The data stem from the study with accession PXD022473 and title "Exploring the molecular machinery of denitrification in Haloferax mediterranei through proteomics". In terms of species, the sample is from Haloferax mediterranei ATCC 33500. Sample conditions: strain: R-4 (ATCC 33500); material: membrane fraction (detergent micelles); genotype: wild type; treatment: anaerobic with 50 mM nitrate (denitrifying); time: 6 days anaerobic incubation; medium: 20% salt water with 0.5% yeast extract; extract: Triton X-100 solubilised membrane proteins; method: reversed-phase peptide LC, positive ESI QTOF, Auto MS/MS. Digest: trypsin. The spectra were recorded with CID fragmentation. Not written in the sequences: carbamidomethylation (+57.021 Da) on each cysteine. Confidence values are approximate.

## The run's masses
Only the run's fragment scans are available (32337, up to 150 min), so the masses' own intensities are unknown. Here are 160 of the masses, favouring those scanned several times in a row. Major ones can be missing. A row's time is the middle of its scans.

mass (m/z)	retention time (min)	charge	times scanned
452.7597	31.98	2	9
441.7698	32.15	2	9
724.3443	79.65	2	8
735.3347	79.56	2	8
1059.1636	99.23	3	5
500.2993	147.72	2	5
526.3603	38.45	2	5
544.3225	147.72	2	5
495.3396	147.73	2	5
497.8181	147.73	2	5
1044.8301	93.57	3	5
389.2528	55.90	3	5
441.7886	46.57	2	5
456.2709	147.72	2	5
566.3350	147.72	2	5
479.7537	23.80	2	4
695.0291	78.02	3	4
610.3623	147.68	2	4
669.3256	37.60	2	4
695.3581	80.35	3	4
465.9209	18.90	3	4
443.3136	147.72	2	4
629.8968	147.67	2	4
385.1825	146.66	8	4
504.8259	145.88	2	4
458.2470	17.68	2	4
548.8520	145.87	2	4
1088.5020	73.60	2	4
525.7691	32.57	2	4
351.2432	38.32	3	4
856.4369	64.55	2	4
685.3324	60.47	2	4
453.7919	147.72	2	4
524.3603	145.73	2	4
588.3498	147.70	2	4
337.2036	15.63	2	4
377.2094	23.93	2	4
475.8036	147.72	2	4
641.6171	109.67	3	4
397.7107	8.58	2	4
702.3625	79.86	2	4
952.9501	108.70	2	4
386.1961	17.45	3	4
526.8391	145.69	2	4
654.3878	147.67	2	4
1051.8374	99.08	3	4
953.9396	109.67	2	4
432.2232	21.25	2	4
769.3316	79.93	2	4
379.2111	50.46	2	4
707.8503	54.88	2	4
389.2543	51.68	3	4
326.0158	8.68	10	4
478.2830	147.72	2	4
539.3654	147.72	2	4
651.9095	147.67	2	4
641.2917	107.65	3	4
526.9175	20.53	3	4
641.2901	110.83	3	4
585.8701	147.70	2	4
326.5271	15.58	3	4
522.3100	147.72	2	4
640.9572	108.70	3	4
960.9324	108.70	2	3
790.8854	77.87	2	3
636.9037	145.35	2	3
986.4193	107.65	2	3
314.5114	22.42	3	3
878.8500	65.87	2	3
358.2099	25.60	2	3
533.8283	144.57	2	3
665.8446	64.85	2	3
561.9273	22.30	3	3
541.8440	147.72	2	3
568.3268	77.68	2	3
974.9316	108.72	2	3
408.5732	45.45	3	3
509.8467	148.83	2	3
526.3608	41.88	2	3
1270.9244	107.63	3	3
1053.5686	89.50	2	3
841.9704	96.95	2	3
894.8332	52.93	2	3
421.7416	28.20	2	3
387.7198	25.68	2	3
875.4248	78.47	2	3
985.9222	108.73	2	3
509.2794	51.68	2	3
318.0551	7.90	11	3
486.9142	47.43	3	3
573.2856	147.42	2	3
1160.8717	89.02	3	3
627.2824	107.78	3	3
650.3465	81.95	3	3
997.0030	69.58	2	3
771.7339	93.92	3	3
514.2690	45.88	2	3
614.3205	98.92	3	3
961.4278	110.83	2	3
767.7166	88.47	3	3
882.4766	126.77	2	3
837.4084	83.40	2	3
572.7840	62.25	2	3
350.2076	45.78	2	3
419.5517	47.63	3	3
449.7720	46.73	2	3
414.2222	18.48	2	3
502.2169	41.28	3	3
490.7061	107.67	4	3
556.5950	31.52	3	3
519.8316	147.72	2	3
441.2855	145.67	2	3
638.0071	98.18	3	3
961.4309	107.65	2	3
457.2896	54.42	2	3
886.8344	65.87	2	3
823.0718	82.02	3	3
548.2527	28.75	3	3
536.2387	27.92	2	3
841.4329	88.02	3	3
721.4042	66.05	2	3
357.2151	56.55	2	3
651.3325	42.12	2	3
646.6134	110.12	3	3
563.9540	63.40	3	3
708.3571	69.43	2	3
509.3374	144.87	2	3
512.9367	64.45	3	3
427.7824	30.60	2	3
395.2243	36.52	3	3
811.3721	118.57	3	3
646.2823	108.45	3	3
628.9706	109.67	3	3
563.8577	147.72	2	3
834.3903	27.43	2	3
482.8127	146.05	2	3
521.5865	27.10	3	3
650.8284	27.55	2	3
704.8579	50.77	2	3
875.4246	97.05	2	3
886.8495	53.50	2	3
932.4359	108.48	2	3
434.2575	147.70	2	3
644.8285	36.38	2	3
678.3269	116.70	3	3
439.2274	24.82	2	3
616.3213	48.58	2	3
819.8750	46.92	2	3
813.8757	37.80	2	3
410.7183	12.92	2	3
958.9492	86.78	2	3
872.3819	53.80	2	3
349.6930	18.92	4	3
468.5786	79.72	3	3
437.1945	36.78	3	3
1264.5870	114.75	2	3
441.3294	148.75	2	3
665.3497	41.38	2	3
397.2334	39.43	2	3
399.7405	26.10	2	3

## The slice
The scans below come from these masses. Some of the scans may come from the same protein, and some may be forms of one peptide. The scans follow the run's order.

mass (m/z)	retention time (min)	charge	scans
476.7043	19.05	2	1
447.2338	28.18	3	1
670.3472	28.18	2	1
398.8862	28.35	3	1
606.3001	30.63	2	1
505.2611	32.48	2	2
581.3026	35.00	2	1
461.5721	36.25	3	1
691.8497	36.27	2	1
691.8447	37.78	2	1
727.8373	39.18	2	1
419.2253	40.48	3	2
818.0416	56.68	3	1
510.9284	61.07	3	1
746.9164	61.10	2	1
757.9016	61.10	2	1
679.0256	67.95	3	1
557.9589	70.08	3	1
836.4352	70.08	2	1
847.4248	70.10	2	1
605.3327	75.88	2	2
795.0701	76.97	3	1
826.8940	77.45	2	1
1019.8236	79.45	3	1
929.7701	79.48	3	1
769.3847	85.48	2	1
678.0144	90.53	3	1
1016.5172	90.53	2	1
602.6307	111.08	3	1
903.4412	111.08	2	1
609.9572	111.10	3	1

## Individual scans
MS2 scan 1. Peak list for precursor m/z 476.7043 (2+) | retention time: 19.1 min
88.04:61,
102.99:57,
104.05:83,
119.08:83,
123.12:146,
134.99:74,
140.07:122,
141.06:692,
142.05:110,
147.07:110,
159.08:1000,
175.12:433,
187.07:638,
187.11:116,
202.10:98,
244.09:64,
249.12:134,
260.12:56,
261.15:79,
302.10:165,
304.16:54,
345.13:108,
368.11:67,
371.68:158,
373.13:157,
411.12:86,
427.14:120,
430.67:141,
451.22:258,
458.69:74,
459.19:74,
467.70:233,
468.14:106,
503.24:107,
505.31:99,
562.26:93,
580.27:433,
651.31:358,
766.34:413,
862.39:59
Assigned peaks:
175.12 y1 +R
304.16 y2 +E
451.22 y3 +F
580.27 y4 +E
651.31 y5 +A
766.34 y6 +D
187.07 b2 +GE
302.10 b3 +D
373.13 b4 +A
562.26 y4-H2O
159.08 a2
467.70 precursor-H2O++
Call: GEDAEFER (confident)
Source protein: Dimethyl sulfoxide reductase (dmsA, I3R6N6)

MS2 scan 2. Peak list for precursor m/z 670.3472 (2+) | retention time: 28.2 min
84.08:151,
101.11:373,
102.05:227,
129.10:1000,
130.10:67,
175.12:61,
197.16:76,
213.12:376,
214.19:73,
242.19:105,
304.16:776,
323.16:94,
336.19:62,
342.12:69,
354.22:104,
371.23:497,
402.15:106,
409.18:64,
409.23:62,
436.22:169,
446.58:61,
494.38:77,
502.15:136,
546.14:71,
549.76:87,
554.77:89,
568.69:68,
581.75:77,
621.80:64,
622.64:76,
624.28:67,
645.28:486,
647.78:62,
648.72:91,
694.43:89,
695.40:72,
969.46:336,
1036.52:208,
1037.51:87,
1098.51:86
Assigned peaks:
175.12 y1 +R
304.16 y2 +E
645.28 y5 +PED
969.46 y8 +PQV
1098.51 y9 +E
549.76 y9++
242.19 b2 +KI
371.23 b3 +E
695.40 b6 +PQV
1036.52 b9 +PED
101.11 a1
214.19 a2
84.08 imm. K-NH3
Call: KIEPQVPEDER (confident)
Source protein: Dimethyl sulfoxide reductase (dmsA, I3R6N6)

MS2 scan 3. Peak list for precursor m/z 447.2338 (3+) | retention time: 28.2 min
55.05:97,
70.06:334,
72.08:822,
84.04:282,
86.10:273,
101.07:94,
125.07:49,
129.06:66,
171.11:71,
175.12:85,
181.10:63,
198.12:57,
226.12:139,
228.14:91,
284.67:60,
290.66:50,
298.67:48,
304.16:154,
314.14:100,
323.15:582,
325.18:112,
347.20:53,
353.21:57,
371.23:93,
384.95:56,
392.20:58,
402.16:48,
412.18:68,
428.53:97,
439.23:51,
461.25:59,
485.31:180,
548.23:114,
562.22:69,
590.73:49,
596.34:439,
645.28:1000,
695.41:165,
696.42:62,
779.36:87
Same neutral mass as scan 2, in a different charge state and at about the same time. The peaks in common include that scan's b3, b6, y1, y2 and y5.
Assigned peaks:
175.12 y1 +R
304.16 y2 +E
548.23 y4 +ED
645.28 y5 +P
323.15 y5++
371.23 b3 +KIE
596.34 b5 +PQ
298.67 b5++
695.41 b6 +V
461.25 b8++ +PE
402.16 y3-NH3
314.14 y5-H2O++
353.21 b3-H2O
198.12 internal PQ-CO
226.12 internal PQ
228.14 internal QV
70.06 imm. P
72.08 imm. V
84.04 imm. E-H2O
86.10 imm. L/I
101.07 imm. Q
Call: KIEPQVPEDER (confident)
Source protein: Dimethyl sulfoxide reductase (dmsA, I3R6N6)

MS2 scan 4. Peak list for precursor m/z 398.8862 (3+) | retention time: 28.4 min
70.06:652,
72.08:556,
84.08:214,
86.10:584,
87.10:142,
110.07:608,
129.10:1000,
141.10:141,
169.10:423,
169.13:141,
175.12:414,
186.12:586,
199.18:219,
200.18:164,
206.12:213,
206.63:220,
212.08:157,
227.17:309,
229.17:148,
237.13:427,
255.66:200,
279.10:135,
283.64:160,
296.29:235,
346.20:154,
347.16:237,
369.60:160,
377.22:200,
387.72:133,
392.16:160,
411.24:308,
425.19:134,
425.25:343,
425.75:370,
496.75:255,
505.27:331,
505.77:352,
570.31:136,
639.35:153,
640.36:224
Assigned peaks:
175.12 y1 +R
411.24 y3 +HV
206.12 y3++
255.66 y4++ +V
639.35 y5 +E
425.25 y7++ +PL
505.27 y8++ +C
186.12 b2 +GK
496.75 y8-NH3++
169.10 b2-NH3
425.19 b4-H2O
237.13 internal VH
70.06 imm. P
72.08 imm. V
86.10 imm. L/I
110.07 imm. H
505.77 y8++ isotope
Call: GKCPLEVHVR (confident)
Source protein: Dimethyl sulfoxide reductase (dmsA, I3R6N6)

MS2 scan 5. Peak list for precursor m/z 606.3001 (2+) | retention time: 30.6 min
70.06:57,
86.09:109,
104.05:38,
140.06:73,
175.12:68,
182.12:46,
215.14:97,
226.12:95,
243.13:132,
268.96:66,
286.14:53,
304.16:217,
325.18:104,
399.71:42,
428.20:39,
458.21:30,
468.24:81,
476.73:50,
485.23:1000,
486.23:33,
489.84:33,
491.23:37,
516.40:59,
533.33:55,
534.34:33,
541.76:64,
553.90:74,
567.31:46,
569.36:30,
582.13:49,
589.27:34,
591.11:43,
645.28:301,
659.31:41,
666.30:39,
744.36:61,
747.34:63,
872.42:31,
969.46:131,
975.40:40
Compared with scan 3, this peptide measures about 128.09 Da lighter. The peaks in common include scan 3's y1, y2 and y5. Shifted by that mass: that scan's b3 to 243.13 (b2 here), b5 to 468.24 (b4 here), b6 to 567.31 (b5 here).
Assigned peaks:
175.12 y1 +R
304.16 y2 +E
645.28 y5 +PED
744.36 y6 +V
872.42 y7 +Q
969.46 y8 +P
485.23 y8++
243.13 b2 +IE
468.24 b4 +PQ
567.31 b5 +V
428.20 y7-NH3++
476.73 y8-NH3++
215.14 a2
226.12 internal PQ
325.18 internal PQV
666.30 internal PQVPED
70.06 imm. P
86.09 imm. L/I
Call: IEPQVPEDER (confident)
Source protein: Dimethyl sulfoxide reductase (dmsA, I3R6N6)

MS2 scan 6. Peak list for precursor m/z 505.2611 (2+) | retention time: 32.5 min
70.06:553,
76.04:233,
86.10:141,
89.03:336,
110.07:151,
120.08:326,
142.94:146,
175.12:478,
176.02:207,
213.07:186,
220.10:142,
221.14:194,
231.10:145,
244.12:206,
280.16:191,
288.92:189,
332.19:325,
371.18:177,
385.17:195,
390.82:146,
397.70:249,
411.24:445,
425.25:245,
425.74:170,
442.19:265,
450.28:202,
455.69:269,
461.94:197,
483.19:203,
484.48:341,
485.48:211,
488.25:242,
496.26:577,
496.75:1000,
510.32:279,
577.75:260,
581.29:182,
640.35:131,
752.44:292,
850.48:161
Against scan 4, this peptide measures about 185.13 Da lighter. Recurring here: scan 4's y1, y3 and y7++.
Assigned peaks:
175.12 y1 +R
411.24 y3 +HV
510.32 y4 +V
752.44 y6 +LE
425.25 y7++ +P
371.18 b3 +CPL
496.26 precursor-H2O++
496.75 precursor-NH3++
70.06 imm. P
86.10 imm. L/I
110.07 imm. H
Call: CPLEVHVR (fairly confident)
Source protein: Dimethyl sulfoxide reductase (dmsA, I3R6N6)

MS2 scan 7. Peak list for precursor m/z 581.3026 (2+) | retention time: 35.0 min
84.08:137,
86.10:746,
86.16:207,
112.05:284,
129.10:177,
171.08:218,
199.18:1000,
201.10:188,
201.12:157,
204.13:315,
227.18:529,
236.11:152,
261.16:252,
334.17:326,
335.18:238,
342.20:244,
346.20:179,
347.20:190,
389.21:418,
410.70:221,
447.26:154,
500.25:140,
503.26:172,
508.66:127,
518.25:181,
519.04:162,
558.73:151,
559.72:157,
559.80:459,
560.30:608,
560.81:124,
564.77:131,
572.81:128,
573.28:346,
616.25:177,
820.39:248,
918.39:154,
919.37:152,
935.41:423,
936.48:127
Assigned peaks:
204.13 y2 +GK
261.16 y3 +G
389.21 y4 +Q
518.25 y5 +E
820.39 y7 +MK(+43.01)
410.70 y7++
935.41 y8 +D
227.18 b2 +LL
342.20 b3 +D
500.25 y5-H2O
918.39 y8-NH3
199.18 a2
84.08 imm. K-NH3
86.10 imm. L/I
Call: LLDMK(+43.01)EQGGK (fairly confident)
Source protein: Dimethyl sulfoxide reductase (dmsA, I3R6N6)

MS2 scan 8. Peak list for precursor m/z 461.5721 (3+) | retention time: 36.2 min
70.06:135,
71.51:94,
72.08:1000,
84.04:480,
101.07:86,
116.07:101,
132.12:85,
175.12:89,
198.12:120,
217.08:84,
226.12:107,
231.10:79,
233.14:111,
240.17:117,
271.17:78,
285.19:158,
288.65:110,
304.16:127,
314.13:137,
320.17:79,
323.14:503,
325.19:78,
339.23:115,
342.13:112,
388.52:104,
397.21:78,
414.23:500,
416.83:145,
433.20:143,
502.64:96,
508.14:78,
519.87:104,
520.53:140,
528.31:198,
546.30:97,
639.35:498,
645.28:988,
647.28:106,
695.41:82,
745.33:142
Relative to scan 2, this peptide measures about 43.01 Da heavier. Shared peaks include that scan's y1, y2 and y5. Shifted by that mass: scan 2's b3 to 414.23.
Assigned peaks:
175.12 y1 +R
304.16 y2 +E
645.28 y5 +PED
323.14 y5++
285.19 b2 +K(+43.01)I
414.23 b3 +E
639.35 b5 +PQ
397.21 b3-NH3
198.12 internal PQ-CO
226.12 internal PQ
325.19 internal PQV
70.06 imm. P
72.08 imm. V
84.04 imm. E-H2O
101.07 imm. Q
Call: K(+43.01)IEPQVPEDER (fairly confident)
Source protein: Dimethyl sulfoxide reductase (dmsA, I3R6N6)

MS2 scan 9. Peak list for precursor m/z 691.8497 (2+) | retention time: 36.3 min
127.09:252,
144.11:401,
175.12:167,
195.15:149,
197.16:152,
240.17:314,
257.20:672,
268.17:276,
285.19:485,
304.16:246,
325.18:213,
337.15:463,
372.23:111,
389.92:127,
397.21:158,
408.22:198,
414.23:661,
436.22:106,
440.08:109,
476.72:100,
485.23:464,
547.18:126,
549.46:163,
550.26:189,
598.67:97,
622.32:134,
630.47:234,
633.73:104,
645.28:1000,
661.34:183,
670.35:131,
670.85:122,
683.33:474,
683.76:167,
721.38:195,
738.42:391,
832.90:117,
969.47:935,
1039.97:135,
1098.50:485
The same neutral mass as scan 8, at another charge and at about the same time. Shared peaks include that scan's b2, b3, y1, y2 and y5.
Assigned peaks:
175.12 y1 +R
304.16 y2 +E
645.28 y5 +PED
969.47 y8 +PQV
485.23 y8++
1098.50 y9 +E
285.19 b2 +K(+43.01)I
414.23 b3 +E
738.42 b6 +PQV
476.72 y8-NH3++
268.17 b2-NH3
397.21 b3-NH3
622.32 b5-NH3
721.38 b6-NH3
144.11 a1
257.20 a2
683.33 precursor-NH3++
325.18 internal PQV
Call: K(+43.01)IEPQVPEDER (fairly confident)
Source protein: Dimethyl sulfoxide reductase (dmsA, I3R6N6)

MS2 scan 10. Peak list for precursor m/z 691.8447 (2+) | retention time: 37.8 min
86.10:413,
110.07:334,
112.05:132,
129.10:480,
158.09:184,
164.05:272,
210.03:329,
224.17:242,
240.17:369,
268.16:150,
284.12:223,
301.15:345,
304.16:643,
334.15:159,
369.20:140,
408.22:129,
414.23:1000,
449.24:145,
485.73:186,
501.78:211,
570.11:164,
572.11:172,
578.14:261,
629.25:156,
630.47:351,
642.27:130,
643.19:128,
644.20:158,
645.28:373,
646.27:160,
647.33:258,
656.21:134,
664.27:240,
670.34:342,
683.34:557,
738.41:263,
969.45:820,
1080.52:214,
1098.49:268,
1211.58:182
The same precursor as scan 9, but 2 min later. Recurring here: that scan's b3, b6, y2, y5, y8 and y9.
Assigned peaks:
304.16 y2 +ER
645.28 y5 +PED
969.45 y8 +PQV
1098.49 y9 +E
1211.58 y10 +I
414.23 b3 +K(+43.01)IE
738.41 b6 +PQV
158.09 y1-NH3
268.16 b2-NH3
683.34 precursor-NH3++
86.10 imm. L/I
Call: K(+43.01)IEPQVPEDER (leaning); alternatively (+43.01)-KIEPQVPEDER (doubtful)
Source protein: Dimethyl sulfoxide reductase (dmsA, I3R6N6)

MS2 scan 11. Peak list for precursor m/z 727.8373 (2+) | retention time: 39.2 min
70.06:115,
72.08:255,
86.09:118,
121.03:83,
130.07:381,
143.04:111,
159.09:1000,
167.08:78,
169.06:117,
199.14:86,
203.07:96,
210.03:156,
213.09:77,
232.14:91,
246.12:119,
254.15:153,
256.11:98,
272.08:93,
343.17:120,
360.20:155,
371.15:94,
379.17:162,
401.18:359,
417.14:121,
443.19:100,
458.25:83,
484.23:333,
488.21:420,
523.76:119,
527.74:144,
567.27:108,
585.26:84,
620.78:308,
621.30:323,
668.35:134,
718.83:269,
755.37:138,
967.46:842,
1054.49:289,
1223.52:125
Assigned peaks:
232.14 y2 +GR
360.20 y3 +Q
668.35 y6 +PNP
755.37 y7 +S
967.46 y9 +PD
484.23 y9++
1054.49 y10 +S
527.74 y10++
620.78 y11++ +W
401.18 b3 +VDW
488.21 b4 +S
585.26 b5 +P
1223.52 b11
343.17 y3-NH3
718.83 precursor-H2O++
203.07 internal DS
70.06 imm. P
72.08 imm. V
159.09 imm. W
Call: VDWSPDSPNPQGR (confident)
Source protein: Dimethyl sulfoxide reductase (dmsA, I3R6N6)

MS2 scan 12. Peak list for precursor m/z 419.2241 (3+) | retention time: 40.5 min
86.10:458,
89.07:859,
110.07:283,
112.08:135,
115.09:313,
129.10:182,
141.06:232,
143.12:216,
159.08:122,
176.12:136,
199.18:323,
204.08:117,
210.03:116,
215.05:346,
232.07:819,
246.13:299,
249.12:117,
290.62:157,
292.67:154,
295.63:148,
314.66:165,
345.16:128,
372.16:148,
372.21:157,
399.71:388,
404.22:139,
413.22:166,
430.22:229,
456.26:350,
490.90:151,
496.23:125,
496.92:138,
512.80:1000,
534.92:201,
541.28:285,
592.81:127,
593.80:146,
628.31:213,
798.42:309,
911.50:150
Assigned peaks:
541.28 y4
628.31 y5 +S
314.66 y5++
798.42 y7 +GL
399.71 y7++
911.50 y8 +L
456.26 y8++
512.80 y9++ +L
592.81 y10++ +C
232.07 b2 +AC
345.16 b3 +L
204.08 a2
413.22 precursor-H2O+++
86.10 imm. L/I
110.07 imm. H
Call: ACLLGLSHTQR (confident)
Source protein: Dimethyl sulfoxide reductase (dmsA, I3R6N6)

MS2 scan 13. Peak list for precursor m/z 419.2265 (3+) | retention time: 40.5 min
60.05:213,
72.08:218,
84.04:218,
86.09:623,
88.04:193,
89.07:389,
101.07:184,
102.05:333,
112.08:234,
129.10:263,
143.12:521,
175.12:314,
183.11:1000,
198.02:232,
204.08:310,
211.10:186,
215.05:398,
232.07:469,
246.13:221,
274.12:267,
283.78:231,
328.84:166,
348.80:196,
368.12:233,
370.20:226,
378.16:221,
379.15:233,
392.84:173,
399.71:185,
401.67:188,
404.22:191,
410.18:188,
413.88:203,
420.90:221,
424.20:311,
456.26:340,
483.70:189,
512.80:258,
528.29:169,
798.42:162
The same precursor as scan 12 and at about the same time. The peaks in common include that scan's b2, y7, y7++, y8++ and y9++.
Assigned peaks:
175.12 y1 +R
404.22 y3 +TQ
798.42 y7
399.71 y7++
456.26 y8++ +L
512.80 y9++ +L
232.07 b2 +AC
204.08 a2
84.04 imm. Q-NH3
86.09 imm. L/I
101.07 imm. Q
Call: ACLLGLSHTQR (confident)
Source protein: Dimethyl sulfoxide reductase (dmsA, I3R6N6)

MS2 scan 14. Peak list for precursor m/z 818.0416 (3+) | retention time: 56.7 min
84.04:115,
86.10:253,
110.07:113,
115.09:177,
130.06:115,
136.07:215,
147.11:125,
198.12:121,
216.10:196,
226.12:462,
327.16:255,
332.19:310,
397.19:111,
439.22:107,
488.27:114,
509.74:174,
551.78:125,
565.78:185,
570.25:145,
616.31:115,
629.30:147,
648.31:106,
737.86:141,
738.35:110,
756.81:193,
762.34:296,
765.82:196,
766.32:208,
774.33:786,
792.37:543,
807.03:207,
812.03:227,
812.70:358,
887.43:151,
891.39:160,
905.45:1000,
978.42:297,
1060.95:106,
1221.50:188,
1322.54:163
Assigned peaks:
147.11 y1 +K
332.19 y3 +NA
762.34 y6 +DWE
891.39 y7 +E
978.42 y8 +S
1221.50 y10 +NE
1322.54 y11 +T
774.33 y13++ +PQ
629.30 b6
792.37 b7 +Y
905.45 b8 +L
565.78 b10++ +PQ
616.31 b11++ +T
737.86 b13++ +NE
1060.95 b18++
765.82 y13-NH3++
887.43 b8-H2O
812.03 precursor-H2O+++
198.12 internal PQ-CO
216.10 internal TN
226.12 internal PQ
327.16 internal PQT
570.25 internal PQTNE
86.10 imm. L/I
110.07 imm. H
136.07 imm. Y
766.32 y13-NH3++ isotope
Call: ITGHGYYLPQTNESEDWENAK (confident)
Source protein: Dimethyl sulfoxide reductase (dmsA, I3R6N6)

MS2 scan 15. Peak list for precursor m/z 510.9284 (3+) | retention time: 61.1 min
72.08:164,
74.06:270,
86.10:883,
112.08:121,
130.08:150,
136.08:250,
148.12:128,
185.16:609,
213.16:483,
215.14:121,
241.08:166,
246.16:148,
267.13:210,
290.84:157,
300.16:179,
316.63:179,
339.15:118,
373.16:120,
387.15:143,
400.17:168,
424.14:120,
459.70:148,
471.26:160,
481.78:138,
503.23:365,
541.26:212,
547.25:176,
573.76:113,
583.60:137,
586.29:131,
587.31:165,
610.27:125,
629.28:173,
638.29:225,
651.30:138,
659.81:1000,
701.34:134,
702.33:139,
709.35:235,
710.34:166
Assigned peaks: -
Call: no reliable match

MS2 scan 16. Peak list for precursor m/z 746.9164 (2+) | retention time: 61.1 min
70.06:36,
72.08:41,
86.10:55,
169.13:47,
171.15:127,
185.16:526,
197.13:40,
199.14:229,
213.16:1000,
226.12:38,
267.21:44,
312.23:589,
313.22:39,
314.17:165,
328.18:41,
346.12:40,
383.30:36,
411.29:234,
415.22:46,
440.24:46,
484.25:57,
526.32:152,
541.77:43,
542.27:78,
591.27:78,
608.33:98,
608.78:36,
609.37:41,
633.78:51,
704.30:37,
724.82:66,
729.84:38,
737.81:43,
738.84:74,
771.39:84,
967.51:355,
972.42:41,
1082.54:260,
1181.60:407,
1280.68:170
Assigned peaks:
608.33 y6
771.39 y7 +Y
967.51 y9 +PV
484.25 y9++
1082.54 y10 +D
541.77 y10++
1181.60 y11 +V
1280.68 y12 +V
213.16 b2 +LV
312.23 b3 +V
411.29 b4 +V
526.32 b5 +D
185.16 a2
169.13 internal PV-CO
171.15 internal VV-CO
197.13 internal PV
199.14 internal VV
314.17 internal VVD
70.06 imm. P
72.08 imm. V
86.10 imm. L/I
Call: LVVVDPVYTTTASK (fairly confident)
Source protein: Dimethyl sulfoxide reductase (dmsA, I3R6N6)

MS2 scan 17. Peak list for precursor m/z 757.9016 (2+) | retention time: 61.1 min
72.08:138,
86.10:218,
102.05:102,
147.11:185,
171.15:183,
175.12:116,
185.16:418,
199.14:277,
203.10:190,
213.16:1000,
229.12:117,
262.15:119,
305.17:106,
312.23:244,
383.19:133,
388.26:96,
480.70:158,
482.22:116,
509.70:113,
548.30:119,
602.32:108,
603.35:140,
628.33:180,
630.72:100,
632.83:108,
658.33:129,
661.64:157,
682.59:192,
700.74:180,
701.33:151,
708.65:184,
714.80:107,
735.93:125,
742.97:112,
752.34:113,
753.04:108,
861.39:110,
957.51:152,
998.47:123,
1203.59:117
Assigned peaks: -
Call: no peptide assigned

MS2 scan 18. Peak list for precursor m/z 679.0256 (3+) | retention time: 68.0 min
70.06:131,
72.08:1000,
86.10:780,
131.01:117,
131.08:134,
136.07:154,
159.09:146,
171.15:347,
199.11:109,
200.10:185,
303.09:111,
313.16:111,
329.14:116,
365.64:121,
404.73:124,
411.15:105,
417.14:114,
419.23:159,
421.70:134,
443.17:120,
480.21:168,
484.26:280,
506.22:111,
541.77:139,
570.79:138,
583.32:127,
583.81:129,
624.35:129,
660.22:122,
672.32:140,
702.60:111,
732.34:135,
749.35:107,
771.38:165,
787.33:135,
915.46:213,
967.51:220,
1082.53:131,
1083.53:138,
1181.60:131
Assigned peaks:
771.38 y7
967.51 y9 +PV
484.26 y9++
1082.53 y10 +D
541.77 y10++
1181.60 y11 +V
583.32 b11++
419.23 b8-NH3++
624.35 b12-NH3++
70.06 imm. P
72.08 imm. V
86.10 imm. L/I
136.07 imm. Y
Call: EQGGK(+43.01)LVVVDPVYTTTASK (doubtful); alternatively (+43.01)-EQGGKLVVVDPVYTTTASK (doubtful)
Source protein: Dimethyl sulfoxide reductase (dmsA, I3R6N6), if the peptide is right

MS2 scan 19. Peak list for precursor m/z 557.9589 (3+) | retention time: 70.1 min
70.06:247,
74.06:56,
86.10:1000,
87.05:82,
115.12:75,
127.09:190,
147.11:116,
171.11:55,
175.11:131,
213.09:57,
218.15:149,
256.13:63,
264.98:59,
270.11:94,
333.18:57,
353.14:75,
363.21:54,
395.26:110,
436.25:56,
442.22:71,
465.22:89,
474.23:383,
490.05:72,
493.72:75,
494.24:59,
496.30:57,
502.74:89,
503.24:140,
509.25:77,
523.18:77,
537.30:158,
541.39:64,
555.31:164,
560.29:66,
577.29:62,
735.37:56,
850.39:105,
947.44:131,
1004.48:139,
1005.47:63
Assigned peaks:
147.11 y1 +K
74.06 y1++
218.15 y2 +A
333.18 y3 +D
577.29 y5 +ML
735.37 y7 +GT
850.39 y8 +D
947.44 y9 +P
474.23 y9++
1004.48 y10 +G
502.74 y10++
442.22 b5
555.31 b6 +L
465.22 y9-H2O++
493.72 y10-H2O++
256.13 b3-H2O
537.30 b6-H2O
175.11 a2
171.11 internal IG
270.11 internal GPD
70.06 imm. P
86.10 imm. L/I
Call: TTAPALIGPDGTMLDAK (confident)
Source protein: Dimethyl sulfoxide reductase (dmsA, I3R6N6)

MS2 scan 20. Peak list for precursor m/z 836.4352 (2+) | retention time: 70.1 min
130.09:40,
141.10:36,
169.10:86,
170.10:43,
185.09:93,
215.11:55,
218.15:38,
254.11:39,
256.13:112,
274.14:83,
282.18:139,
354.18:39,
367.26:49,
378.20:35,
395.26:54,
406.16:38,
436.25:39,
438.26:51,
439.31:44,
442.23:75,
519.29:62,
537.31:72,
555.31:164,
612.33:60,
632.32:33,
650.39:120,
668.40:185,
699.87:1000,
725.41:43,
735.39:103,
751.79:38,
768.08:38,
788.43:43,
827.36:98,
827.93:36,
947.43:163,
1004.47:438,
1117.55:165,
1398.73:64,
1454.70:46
Same neutral mass as scan 19, at another charge and at about the same time. The peaks in common include scan 19's b5, b6, y2, y9 and y10.
Assigned peaks:
218.15 y2 +AK
947.43 y9
1004.47 y10 +G
1117.55 y11 +I
1398.73 y14 +PAL
699.87 y14++
735.39 y15++ +A
274.14 b3 +TTA
442.23 b5 +PA
555.31 b6 +L
668.40 b7 +I
725.41 b8 +G
1454.70 b15
130.09 y1-NH3
185.09 b2-H2O
256.13 b3-H2O
537.31 b6-H2O
650.39 b7-H2O
827.93 precursor-NH3++
141.10 internal AP-CO
169.10 internal AP
282.18 internal PAL
395.26 internal PALI
Call: TTAPALIGPDGTMLDAK (fairly confident)
Source protein: Dimethyl sulfoxide reductase (dmsA, I3R6N6)

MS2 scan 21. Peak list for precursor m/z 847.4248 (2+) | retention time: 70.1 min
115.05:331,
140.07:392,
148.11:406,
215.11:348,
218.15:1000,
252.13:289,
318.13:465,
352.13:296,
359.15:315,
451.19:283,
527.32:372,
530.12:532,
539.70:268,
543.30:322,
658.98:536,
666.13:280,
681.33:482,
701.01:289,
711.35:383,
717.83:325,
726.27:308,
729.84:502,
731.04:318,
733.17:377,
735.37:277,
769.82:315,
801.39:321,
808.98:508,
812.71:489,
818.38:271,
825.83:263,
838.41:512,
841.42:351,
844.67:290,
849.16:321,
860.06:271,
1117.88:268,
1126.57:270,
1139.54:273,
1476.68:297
Assigned peaks: -
Call: no confident match

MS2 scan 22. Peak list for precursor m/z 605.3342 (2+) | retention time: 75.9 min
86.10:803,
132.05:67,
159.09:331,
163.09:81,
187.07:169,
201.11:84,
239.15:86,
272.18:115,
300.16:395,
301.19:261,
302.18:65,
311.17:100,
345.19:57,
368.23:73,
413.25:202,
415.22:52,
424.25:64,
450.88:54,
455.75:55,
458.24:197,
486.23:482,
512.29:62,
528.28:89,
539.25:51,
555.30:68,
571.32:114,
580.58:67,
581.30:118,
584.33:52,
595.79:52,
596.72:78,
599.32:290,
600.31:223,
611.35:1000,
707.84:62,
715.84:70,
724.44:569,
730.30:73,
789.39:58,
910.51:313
Assigned peaks:
301.19 y3 +PGK
415.22 y4 +N
611.35 y6 +PV
724.44 y7 +L
910.51 y8 +W
455.75 y8++
187.07 b2 +AD
486.23 b4 +LW
599.32 b5 +L
581.30 b5-H2O
458.24 a4
571.32 a5
311.17 internal PVN
424.25 internal LPVN
528.28 internal DLWL
86.10 imm. L/I
159.09 imm. W
Call: ADLWLPVNPGK (confident)
Source protein: Dimethyl sulfoxide reductase (dmsA, I3R6N6)

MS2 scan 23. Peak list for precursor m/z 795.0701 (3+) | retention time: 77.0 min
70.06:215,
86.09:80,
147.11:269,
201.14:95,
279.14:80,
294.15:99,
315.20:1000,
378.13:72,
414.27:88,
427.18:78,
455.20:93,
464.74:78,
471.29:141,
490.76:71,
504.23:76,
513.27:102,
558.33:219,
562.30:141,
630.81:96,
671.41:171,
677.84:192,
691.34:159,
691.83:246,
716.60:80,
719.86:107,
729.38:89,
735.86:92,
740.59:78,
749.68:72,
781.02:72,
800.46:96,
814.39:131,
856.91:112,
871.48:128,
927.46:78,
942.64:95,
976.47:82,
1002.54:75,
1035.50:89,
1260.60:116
Assigned peaks:
147.11 y1 +K
315.20 y3 +PA
414.27 y4 +V
471.29 y5 +G
558.33 y6 +S
671.41 y7 +I
800.46 y8 +E
871.48 y9 +A
1002.54 y10 +M
1260.60 y12 +EE
630.81 y12++
927.46 b8
562.30 b10++ +PV
691.34 b12++ +EE
856.91 b15++ +MAE
719.86 y14-H2O++
976.47 b18-H2O++
70.06 imm. P
86.09 imm. L/I
Call: (+43.01)-LKGHVADYPVEEMAEISGVPAK (tentative); alternatively LK(+43.01)GHVADYPVEEMAEISGVPAK (doubtful)
Source protein: Dimethyl sulfoxide reductase (dmsA, I3R6N6), if the peptide is right

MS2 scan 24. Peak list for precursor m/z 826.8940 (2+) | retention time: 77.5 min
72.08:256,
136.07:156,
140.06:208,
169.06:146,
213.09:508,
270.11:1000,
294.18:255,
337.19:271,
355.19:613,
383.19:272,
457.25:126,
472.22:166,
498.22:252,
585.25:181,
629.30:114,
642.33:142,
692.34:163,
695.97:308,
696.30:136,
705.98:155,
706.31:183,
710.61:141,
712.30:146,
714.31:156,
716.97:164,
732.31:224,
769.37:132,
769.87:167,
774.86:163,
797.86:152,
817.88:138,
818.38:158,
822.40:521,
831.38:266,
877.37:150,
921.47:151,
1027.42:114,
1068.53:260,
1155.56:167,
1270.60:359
Assigned peaks:
294.18 y2 +FK
822.40 y7
921.47 y8 +V
1068.53 y9 +F
1155.56 y10 +S
1270.60 y11 +D
692.34 y12++ +I
769.37 y14++ +PG
213.09 b2 +DP
270.11 b3 +G
383.19 b4 +I
498.22 b5 +D
585.25 b6 +S
732.31 b7 +F
831.38 b8 +V
714.31 b7-H2O
817.88 precursor-H2O++
818.38 precursor-NH3++
72.08 imm. V
769.87 y14++ isotope
Call: DPGIDSFVGQDEVFK (confident)
Source protein: Dimethyl sulfoxide reductase (dmsA, I3R6N6)

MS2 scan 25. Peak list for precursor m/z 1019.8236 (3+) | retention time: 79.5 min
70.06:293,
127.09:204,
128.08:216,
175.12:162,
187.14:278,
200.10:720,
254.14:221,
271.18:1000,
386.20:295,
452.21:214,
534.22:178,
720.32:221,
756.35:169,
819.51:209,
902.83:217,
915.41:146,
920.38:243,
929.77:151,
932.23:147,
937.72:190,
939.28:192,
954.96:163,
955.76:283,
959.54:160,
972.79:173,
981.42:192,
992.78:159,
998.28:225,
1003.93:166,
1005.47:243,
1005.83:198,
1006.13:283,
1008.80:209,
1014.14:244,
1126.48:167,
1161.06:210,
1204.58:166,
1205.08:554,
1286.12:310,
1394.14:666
Assigned peaks:
175.12 y1 +R
756.35 y15++
954.96 y18++ +LFH
1161.06 y22++
1204.58 y23++ +S
1286.12 y24++ +Y
1394.14 y26++ +DT
271.18 b2 +VK(+43.01)
386.20 b3 +D
127.09 b2-H2O++
720.32 b6-NH3
1014.14 precursor-NH3+++
70.06 imm. P
Call: VK(+43.01)DTYSPESVLFHAGSGNYGINSTVESR (doubtful)
Source protein: Dimethyl sulfoxide reductase (dmsA, I3R6N6), if the peptide is right

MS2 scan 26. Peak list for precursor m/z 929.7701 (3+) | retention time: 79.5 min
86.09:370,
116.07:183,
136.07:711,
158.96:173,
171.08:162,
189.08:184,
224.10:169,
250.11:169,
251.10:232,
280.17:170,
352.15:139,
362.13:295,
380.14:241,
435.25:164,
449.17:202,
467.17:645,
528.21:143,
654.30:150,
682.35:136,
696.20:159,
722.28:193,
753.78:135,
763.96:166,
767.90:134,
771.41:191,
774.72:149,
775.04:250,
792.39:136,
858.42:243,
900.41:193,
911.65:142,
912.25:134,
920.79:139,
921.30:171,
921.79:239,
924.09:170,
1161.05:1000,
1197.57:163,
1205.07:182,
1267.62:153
Assigned peaks:
792.39 y7
1161.05 y22++
380.14 b3 +DTY
467.17 b4 +S
362.13 b3-H2O
449.17 b4-H2O
189.08 a2
352.15 a3
924.09 precursor-NH3+++
251.10 internal YS
86.09 imm. L/I
136.07 imm. Y
Call: DTYSPESVLFHAGSGNYGINSTVESR (tentative)
Source protein: Dimethyl sulfoxide reductase (dmsA, I3R6N6), if the peptide is right

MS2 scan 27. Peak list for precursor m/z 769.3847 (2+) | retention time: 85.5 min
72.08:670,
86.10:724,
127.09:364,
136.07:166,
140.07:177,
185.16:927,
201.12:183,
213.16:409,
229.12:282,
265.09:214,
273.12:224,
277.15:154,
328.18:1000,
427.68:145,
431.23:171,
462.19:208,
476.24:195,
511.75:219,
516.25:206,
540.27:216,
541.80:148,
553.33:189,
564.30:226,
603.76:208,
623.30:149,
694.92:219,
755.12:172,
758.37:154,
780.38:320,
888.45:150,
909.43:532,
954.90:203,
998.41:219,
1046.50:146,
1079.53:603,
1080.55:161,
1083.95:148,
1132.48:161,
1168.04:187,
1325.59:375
Assigned peaks:
564.30 y4
780.38 y6 +DT
909.43 y7 +E
511.75 y8++ +L
1079.53 y9 +G
540.27 y9++
1325.59 y11 +DM
213.16 b2 +VL
328.18 b3 +D
516.25 b5 +MG
758.37 b7 +LE
185.16 a2
72.08 imm. V
86.10 imm. L/I
Call: VLDMGLEDTEFLR (confident)
Source protein: Dimethyl sulfoxide reductase (dmsA, I3R6N6)

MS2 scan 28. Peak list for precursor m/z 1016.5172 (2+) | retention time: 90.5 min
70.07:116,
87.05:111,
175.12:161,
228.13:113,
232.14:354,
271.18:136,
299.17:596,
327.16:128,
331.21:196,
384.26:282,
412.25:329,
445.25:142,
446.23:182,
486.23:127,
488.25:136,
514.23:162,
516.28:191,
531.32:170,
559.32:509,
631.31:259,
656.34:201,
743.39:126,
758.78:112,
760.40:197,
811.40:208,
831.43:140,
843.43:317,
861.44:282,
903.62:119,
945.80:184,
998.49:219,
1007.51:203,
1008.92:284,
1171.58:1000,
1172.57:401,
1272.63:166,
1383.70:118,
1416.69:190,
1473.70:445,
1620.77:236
Assigned peaks:
175.12 y1 +R
232.14 y2 +G
331.21 y3 +V
445.25 y4 +N
516.28 y5 +A
631.31 y6 +D
831.43 y8 +SI
1171.58 y11 +PGW
1272.63 y12 +T
1416.69 y14 +GS
1473.70 y15 +G
1620.77 y16 +F
299.17 b3 +LAN
412.25 b4 +L
559.32 b5 +F
760.40 b8 +GGS
861.44 b9 +T
656.34 b7-NH3
843.43 b9-H2O
998.49 b11-NH3
1383.70 b14-H2O
271.18 a3
384.26 a4
1007.51 precursor-H2O++
228.13 internal NL
70.07 imm. P
87.05 imm. N
Call: LANLFGGSTPGWSIDANVGR (confident)
Source protein: Dimethyl sulfoxide reductase (dmsA, I3R6N6)

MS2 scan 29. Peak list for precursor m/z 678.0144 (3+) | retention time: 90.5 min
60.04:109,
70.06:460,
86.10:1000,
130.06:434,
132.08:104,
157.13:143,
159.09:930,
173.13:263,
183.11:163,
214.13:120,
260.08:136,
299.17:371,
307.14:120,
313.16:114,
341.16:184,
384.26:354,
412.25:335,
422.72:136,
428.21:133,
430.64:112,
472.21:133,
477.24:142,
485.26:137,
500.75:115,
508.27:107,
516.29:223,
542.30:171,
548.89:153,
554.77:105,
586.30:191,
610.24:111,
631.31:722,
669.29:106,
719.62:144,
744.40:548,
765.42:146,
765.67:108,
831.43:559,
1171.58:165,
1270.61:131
Same neutral mass as scan 28, at another charge and at about the same time. The peaks in common include scan 28's b3, b4, y5, y6, y8 and y11.
Assigned peaks:
516.29 y5
631.31 y6 +D
744.40 y7 +I
831.43 y8 +S
1171.58 y11 +PGW
586.30 y11++
299.17 b3 +LAN
412.25 b4 +L
214.13 y2-H2O
500.75 y9-NH3++
542.30 b5-NH3
1270.61 b13-H2O
384.26 a4
341.16 internal PGW
60.04 imm. S
70.06 imm. P
86.10 imm. L/I
159.09 imm. W
Call: LANLFGGSTPGWSIDANVGR (fairly confident)
Source protein: Dimethyl sulfoxide reductase (dmsA, I3R6N6)

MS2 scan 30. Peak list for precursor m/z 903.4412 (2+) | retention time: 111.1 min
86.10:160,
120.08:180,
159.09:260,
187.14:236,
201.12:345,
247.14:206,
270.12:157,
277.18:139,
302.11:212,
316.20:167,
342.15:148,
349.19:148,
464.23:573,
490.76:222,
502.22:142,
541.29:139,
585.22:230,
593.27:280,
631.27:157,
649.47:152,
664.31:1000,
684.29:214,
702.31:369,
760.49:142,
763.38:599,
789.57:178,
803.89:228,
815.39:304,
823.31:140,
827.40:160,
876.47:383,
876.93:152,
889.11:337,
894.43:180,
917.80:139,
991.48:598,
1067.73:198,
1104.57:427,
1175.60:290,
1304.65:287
Assigned peaks:
464.23 y4
593.27 y5 +E
664.31 y6 +A
763.38 y7 +V
876.47 y8 +L
991.48 y9 +D
1104.57 y10 +L
1175.60 y11 +A
1304.65 y12 +E
201.12 b2 +VT
631.27 b5 +WDE
702.31 b6 +A
815.39 b7 +L
684.29 b6-H2O
894.43 precursor-H2O++
302.11 internal WD
86.10 imm. L/I
159.09 imm. W
Call: VTWDEALDLVAEGMTR (confident)
Source protein: Dimethyl sulfoxide reductase (dmsA, I3R6N6)

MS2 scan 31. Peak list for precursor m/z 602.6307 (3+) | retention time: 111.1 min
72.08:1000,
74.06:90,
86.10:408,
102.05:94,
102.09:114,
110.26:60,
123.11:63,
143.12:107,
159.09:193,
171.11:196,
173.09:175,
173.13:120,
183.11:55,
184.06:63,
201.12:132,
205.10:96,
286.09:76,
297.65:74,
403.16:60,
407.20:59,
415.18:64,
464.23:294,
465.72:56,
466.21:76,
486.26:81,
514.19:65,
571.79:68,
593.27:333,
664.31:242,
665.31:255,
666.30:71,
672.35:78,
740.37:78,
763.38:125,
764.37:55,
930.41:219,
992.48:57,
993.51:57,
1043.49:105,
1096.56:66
Same neutral mass as scan 30, in a different charge state and at about the same time. Shared peaks include that scan's b2, y4, y5, y6 and y7.
Assigned peaks:
407.20 y3 +MTR
464.23 y4 +G
593.27 y5 +E
664.31 y6 +A
763.38 y7 +V
201.12 b2 +VT
930.41 b8
1043.49 b9 +L
183.11 b2-H2O
173.13 a2
143.12 internal VA-CO
171.11 internal VA
403.16 internal TWD
72.08 imm. V
86.10 imm. L/I
102.05 imm. E
159.09 imm. W
Call: VTWDEALDLVAEGMTR (fairly confident)
Source protein: Dimethyl sulfoxide reductase (dmsA, I3R6N6)

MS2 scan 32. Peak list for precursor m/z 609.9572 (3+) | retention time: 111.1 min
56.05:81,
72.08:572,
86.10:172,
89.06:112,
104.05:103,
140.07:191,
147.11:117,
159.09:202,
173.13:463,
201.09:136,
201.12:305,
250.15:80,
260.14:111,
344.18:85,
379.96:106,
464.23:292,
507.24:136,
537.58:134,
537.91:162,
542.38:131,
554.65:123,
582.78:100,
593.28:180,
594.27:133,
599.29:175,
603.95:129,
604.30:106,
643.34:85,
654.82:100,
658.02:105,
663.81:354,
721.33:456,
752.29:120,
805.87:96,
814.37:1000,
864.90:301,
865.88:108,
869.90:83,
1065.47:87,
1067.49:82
Compared with scan 31, the neutral mass is about 21.98 Da heavier. The peaks in common include that scan's b2, y4 and y5. Shifted by that mass: that scan's b9 to 1065.47.
Assigned peaks:
464.23 y4
593.28 y5 +E
507.24 y9++
599.29 y11++ +AL
663.81 y12++ +E
721.33 y13++ +D
814.37 y14++ +W
864.90 y15++ +T
201.12 b2 +VT
1065.47 b9
654.82 y12-H2O++
805.87 y14-NH3++
173.13 a2
603.95 precursor-H2O+++
201.09 internal EA
72.08 imm. V
86.10 imm. L/I
104.05 imm. M
159.09 imm. W
Call: VTWDEALDLVAEGMTR + a sodium ion in place of a proton (+21.982 Da) (site open) (fairly confident)
Source protein: Dimethyl sulfoxide reductase (dmsA, I3R6N6)

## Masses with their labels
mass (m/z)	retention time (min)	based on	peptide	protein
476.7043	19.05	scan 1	GEDAEFER	dmsA
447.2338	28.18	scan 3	KIEPQVPEDER	dmsA
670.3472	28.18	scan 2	KIEPQVPEDER	dmsA
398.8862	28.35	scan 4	GKCPLEVHVR	dmsA
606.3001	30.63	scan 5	IEPQVPEDER	dmsA
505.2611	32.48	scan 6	CPLEVHVR	dmsA
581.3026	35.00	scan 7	LLDMK(+43.01)EQGGK	dmsA
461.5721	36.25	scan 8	K(+43.01)IEPQVPEDER	dmsA
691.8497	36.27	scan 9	K(+43.01)IEPQVPEDER	dmsA
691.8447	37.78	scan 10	K(+43.01)IEPQVPEDER (site uncertain)	dmsA
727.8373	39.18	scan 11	VDWSPDSPNPQGR	dmsA
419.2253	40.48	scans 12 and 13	ACLLGLSHTQR	dmsA
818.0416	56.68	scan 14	ITGHGYYLPQTNESEDWENAK	dmsA
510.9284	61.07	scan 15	unlabelled	-
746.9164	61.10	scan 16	LVVVDPVYTTTASK	dmsA
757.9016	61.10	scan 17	unlabelled	-
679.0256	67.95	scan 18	EQGGK(+43.01)LVVVDPVYTTTASK (only a guess)	dmsA, if the peptide is right
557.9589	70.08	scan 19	TTAPALIGPDGTMLDAK	dmsA
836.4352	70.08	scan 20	TTAPALIGPDGTMLDAK	dmsA
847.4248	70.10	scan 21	unlabelled	-
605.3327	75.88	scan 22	ADLWLPVNPGK	dmsA
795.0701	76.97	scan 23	(+43.01)-LKGHVADYPVEEMAEISGVPAK (uncertain)	dmsA, if the peptide is right
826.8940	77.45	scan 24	DPGIDSFVGQDEVFK	dmsA
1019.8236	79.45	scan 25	VK(+43.01)DTYSPESVLFHAGSGNYGINSTVESR (only a guess)	dmsA, if the peptide is right
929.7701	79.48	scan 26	DTYSPESVLFHAGSGNYGINSTVESR (uncertain)	dmsA, if the peptide is right
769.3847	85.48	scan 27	VLDMGLEDTEFLR	dmsA
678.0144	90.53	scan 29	LANLFGGSTPGWSIDANVGR	dmsA
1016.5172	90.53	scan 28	LANLFGGSTPGWSIDANVGR	dmsA
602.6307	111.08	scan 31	VTWDEALDLVAEGMTR	dmsA
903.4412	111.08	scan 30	VTWDEALDLVAEGMTR	dmsA
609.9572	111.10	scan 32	VTWDEALDLVAEGMTR + a sodium ion in place of a proton (+21.982 Da) (site open)	dmsA

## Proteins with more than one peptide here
- Scans 1, 2, 3, 4, 5, 6, 7, 8, 9, 10, 11, 12, 13, 14, 16, 19, 20, 22, 24, 27, 28, 29, 30, 31 and 32: 16 peptides of Dimethyl sulfoxide reductase (dmsA, I3R6N6). These scans cover residues 46-60, 69-78, 84-94, 98-108, 122-158, 187-206, 211-231, 252-286, 298-310 and 313-329 of its 829 residues. Scans 18, 23, 25 and 26 may belong here too.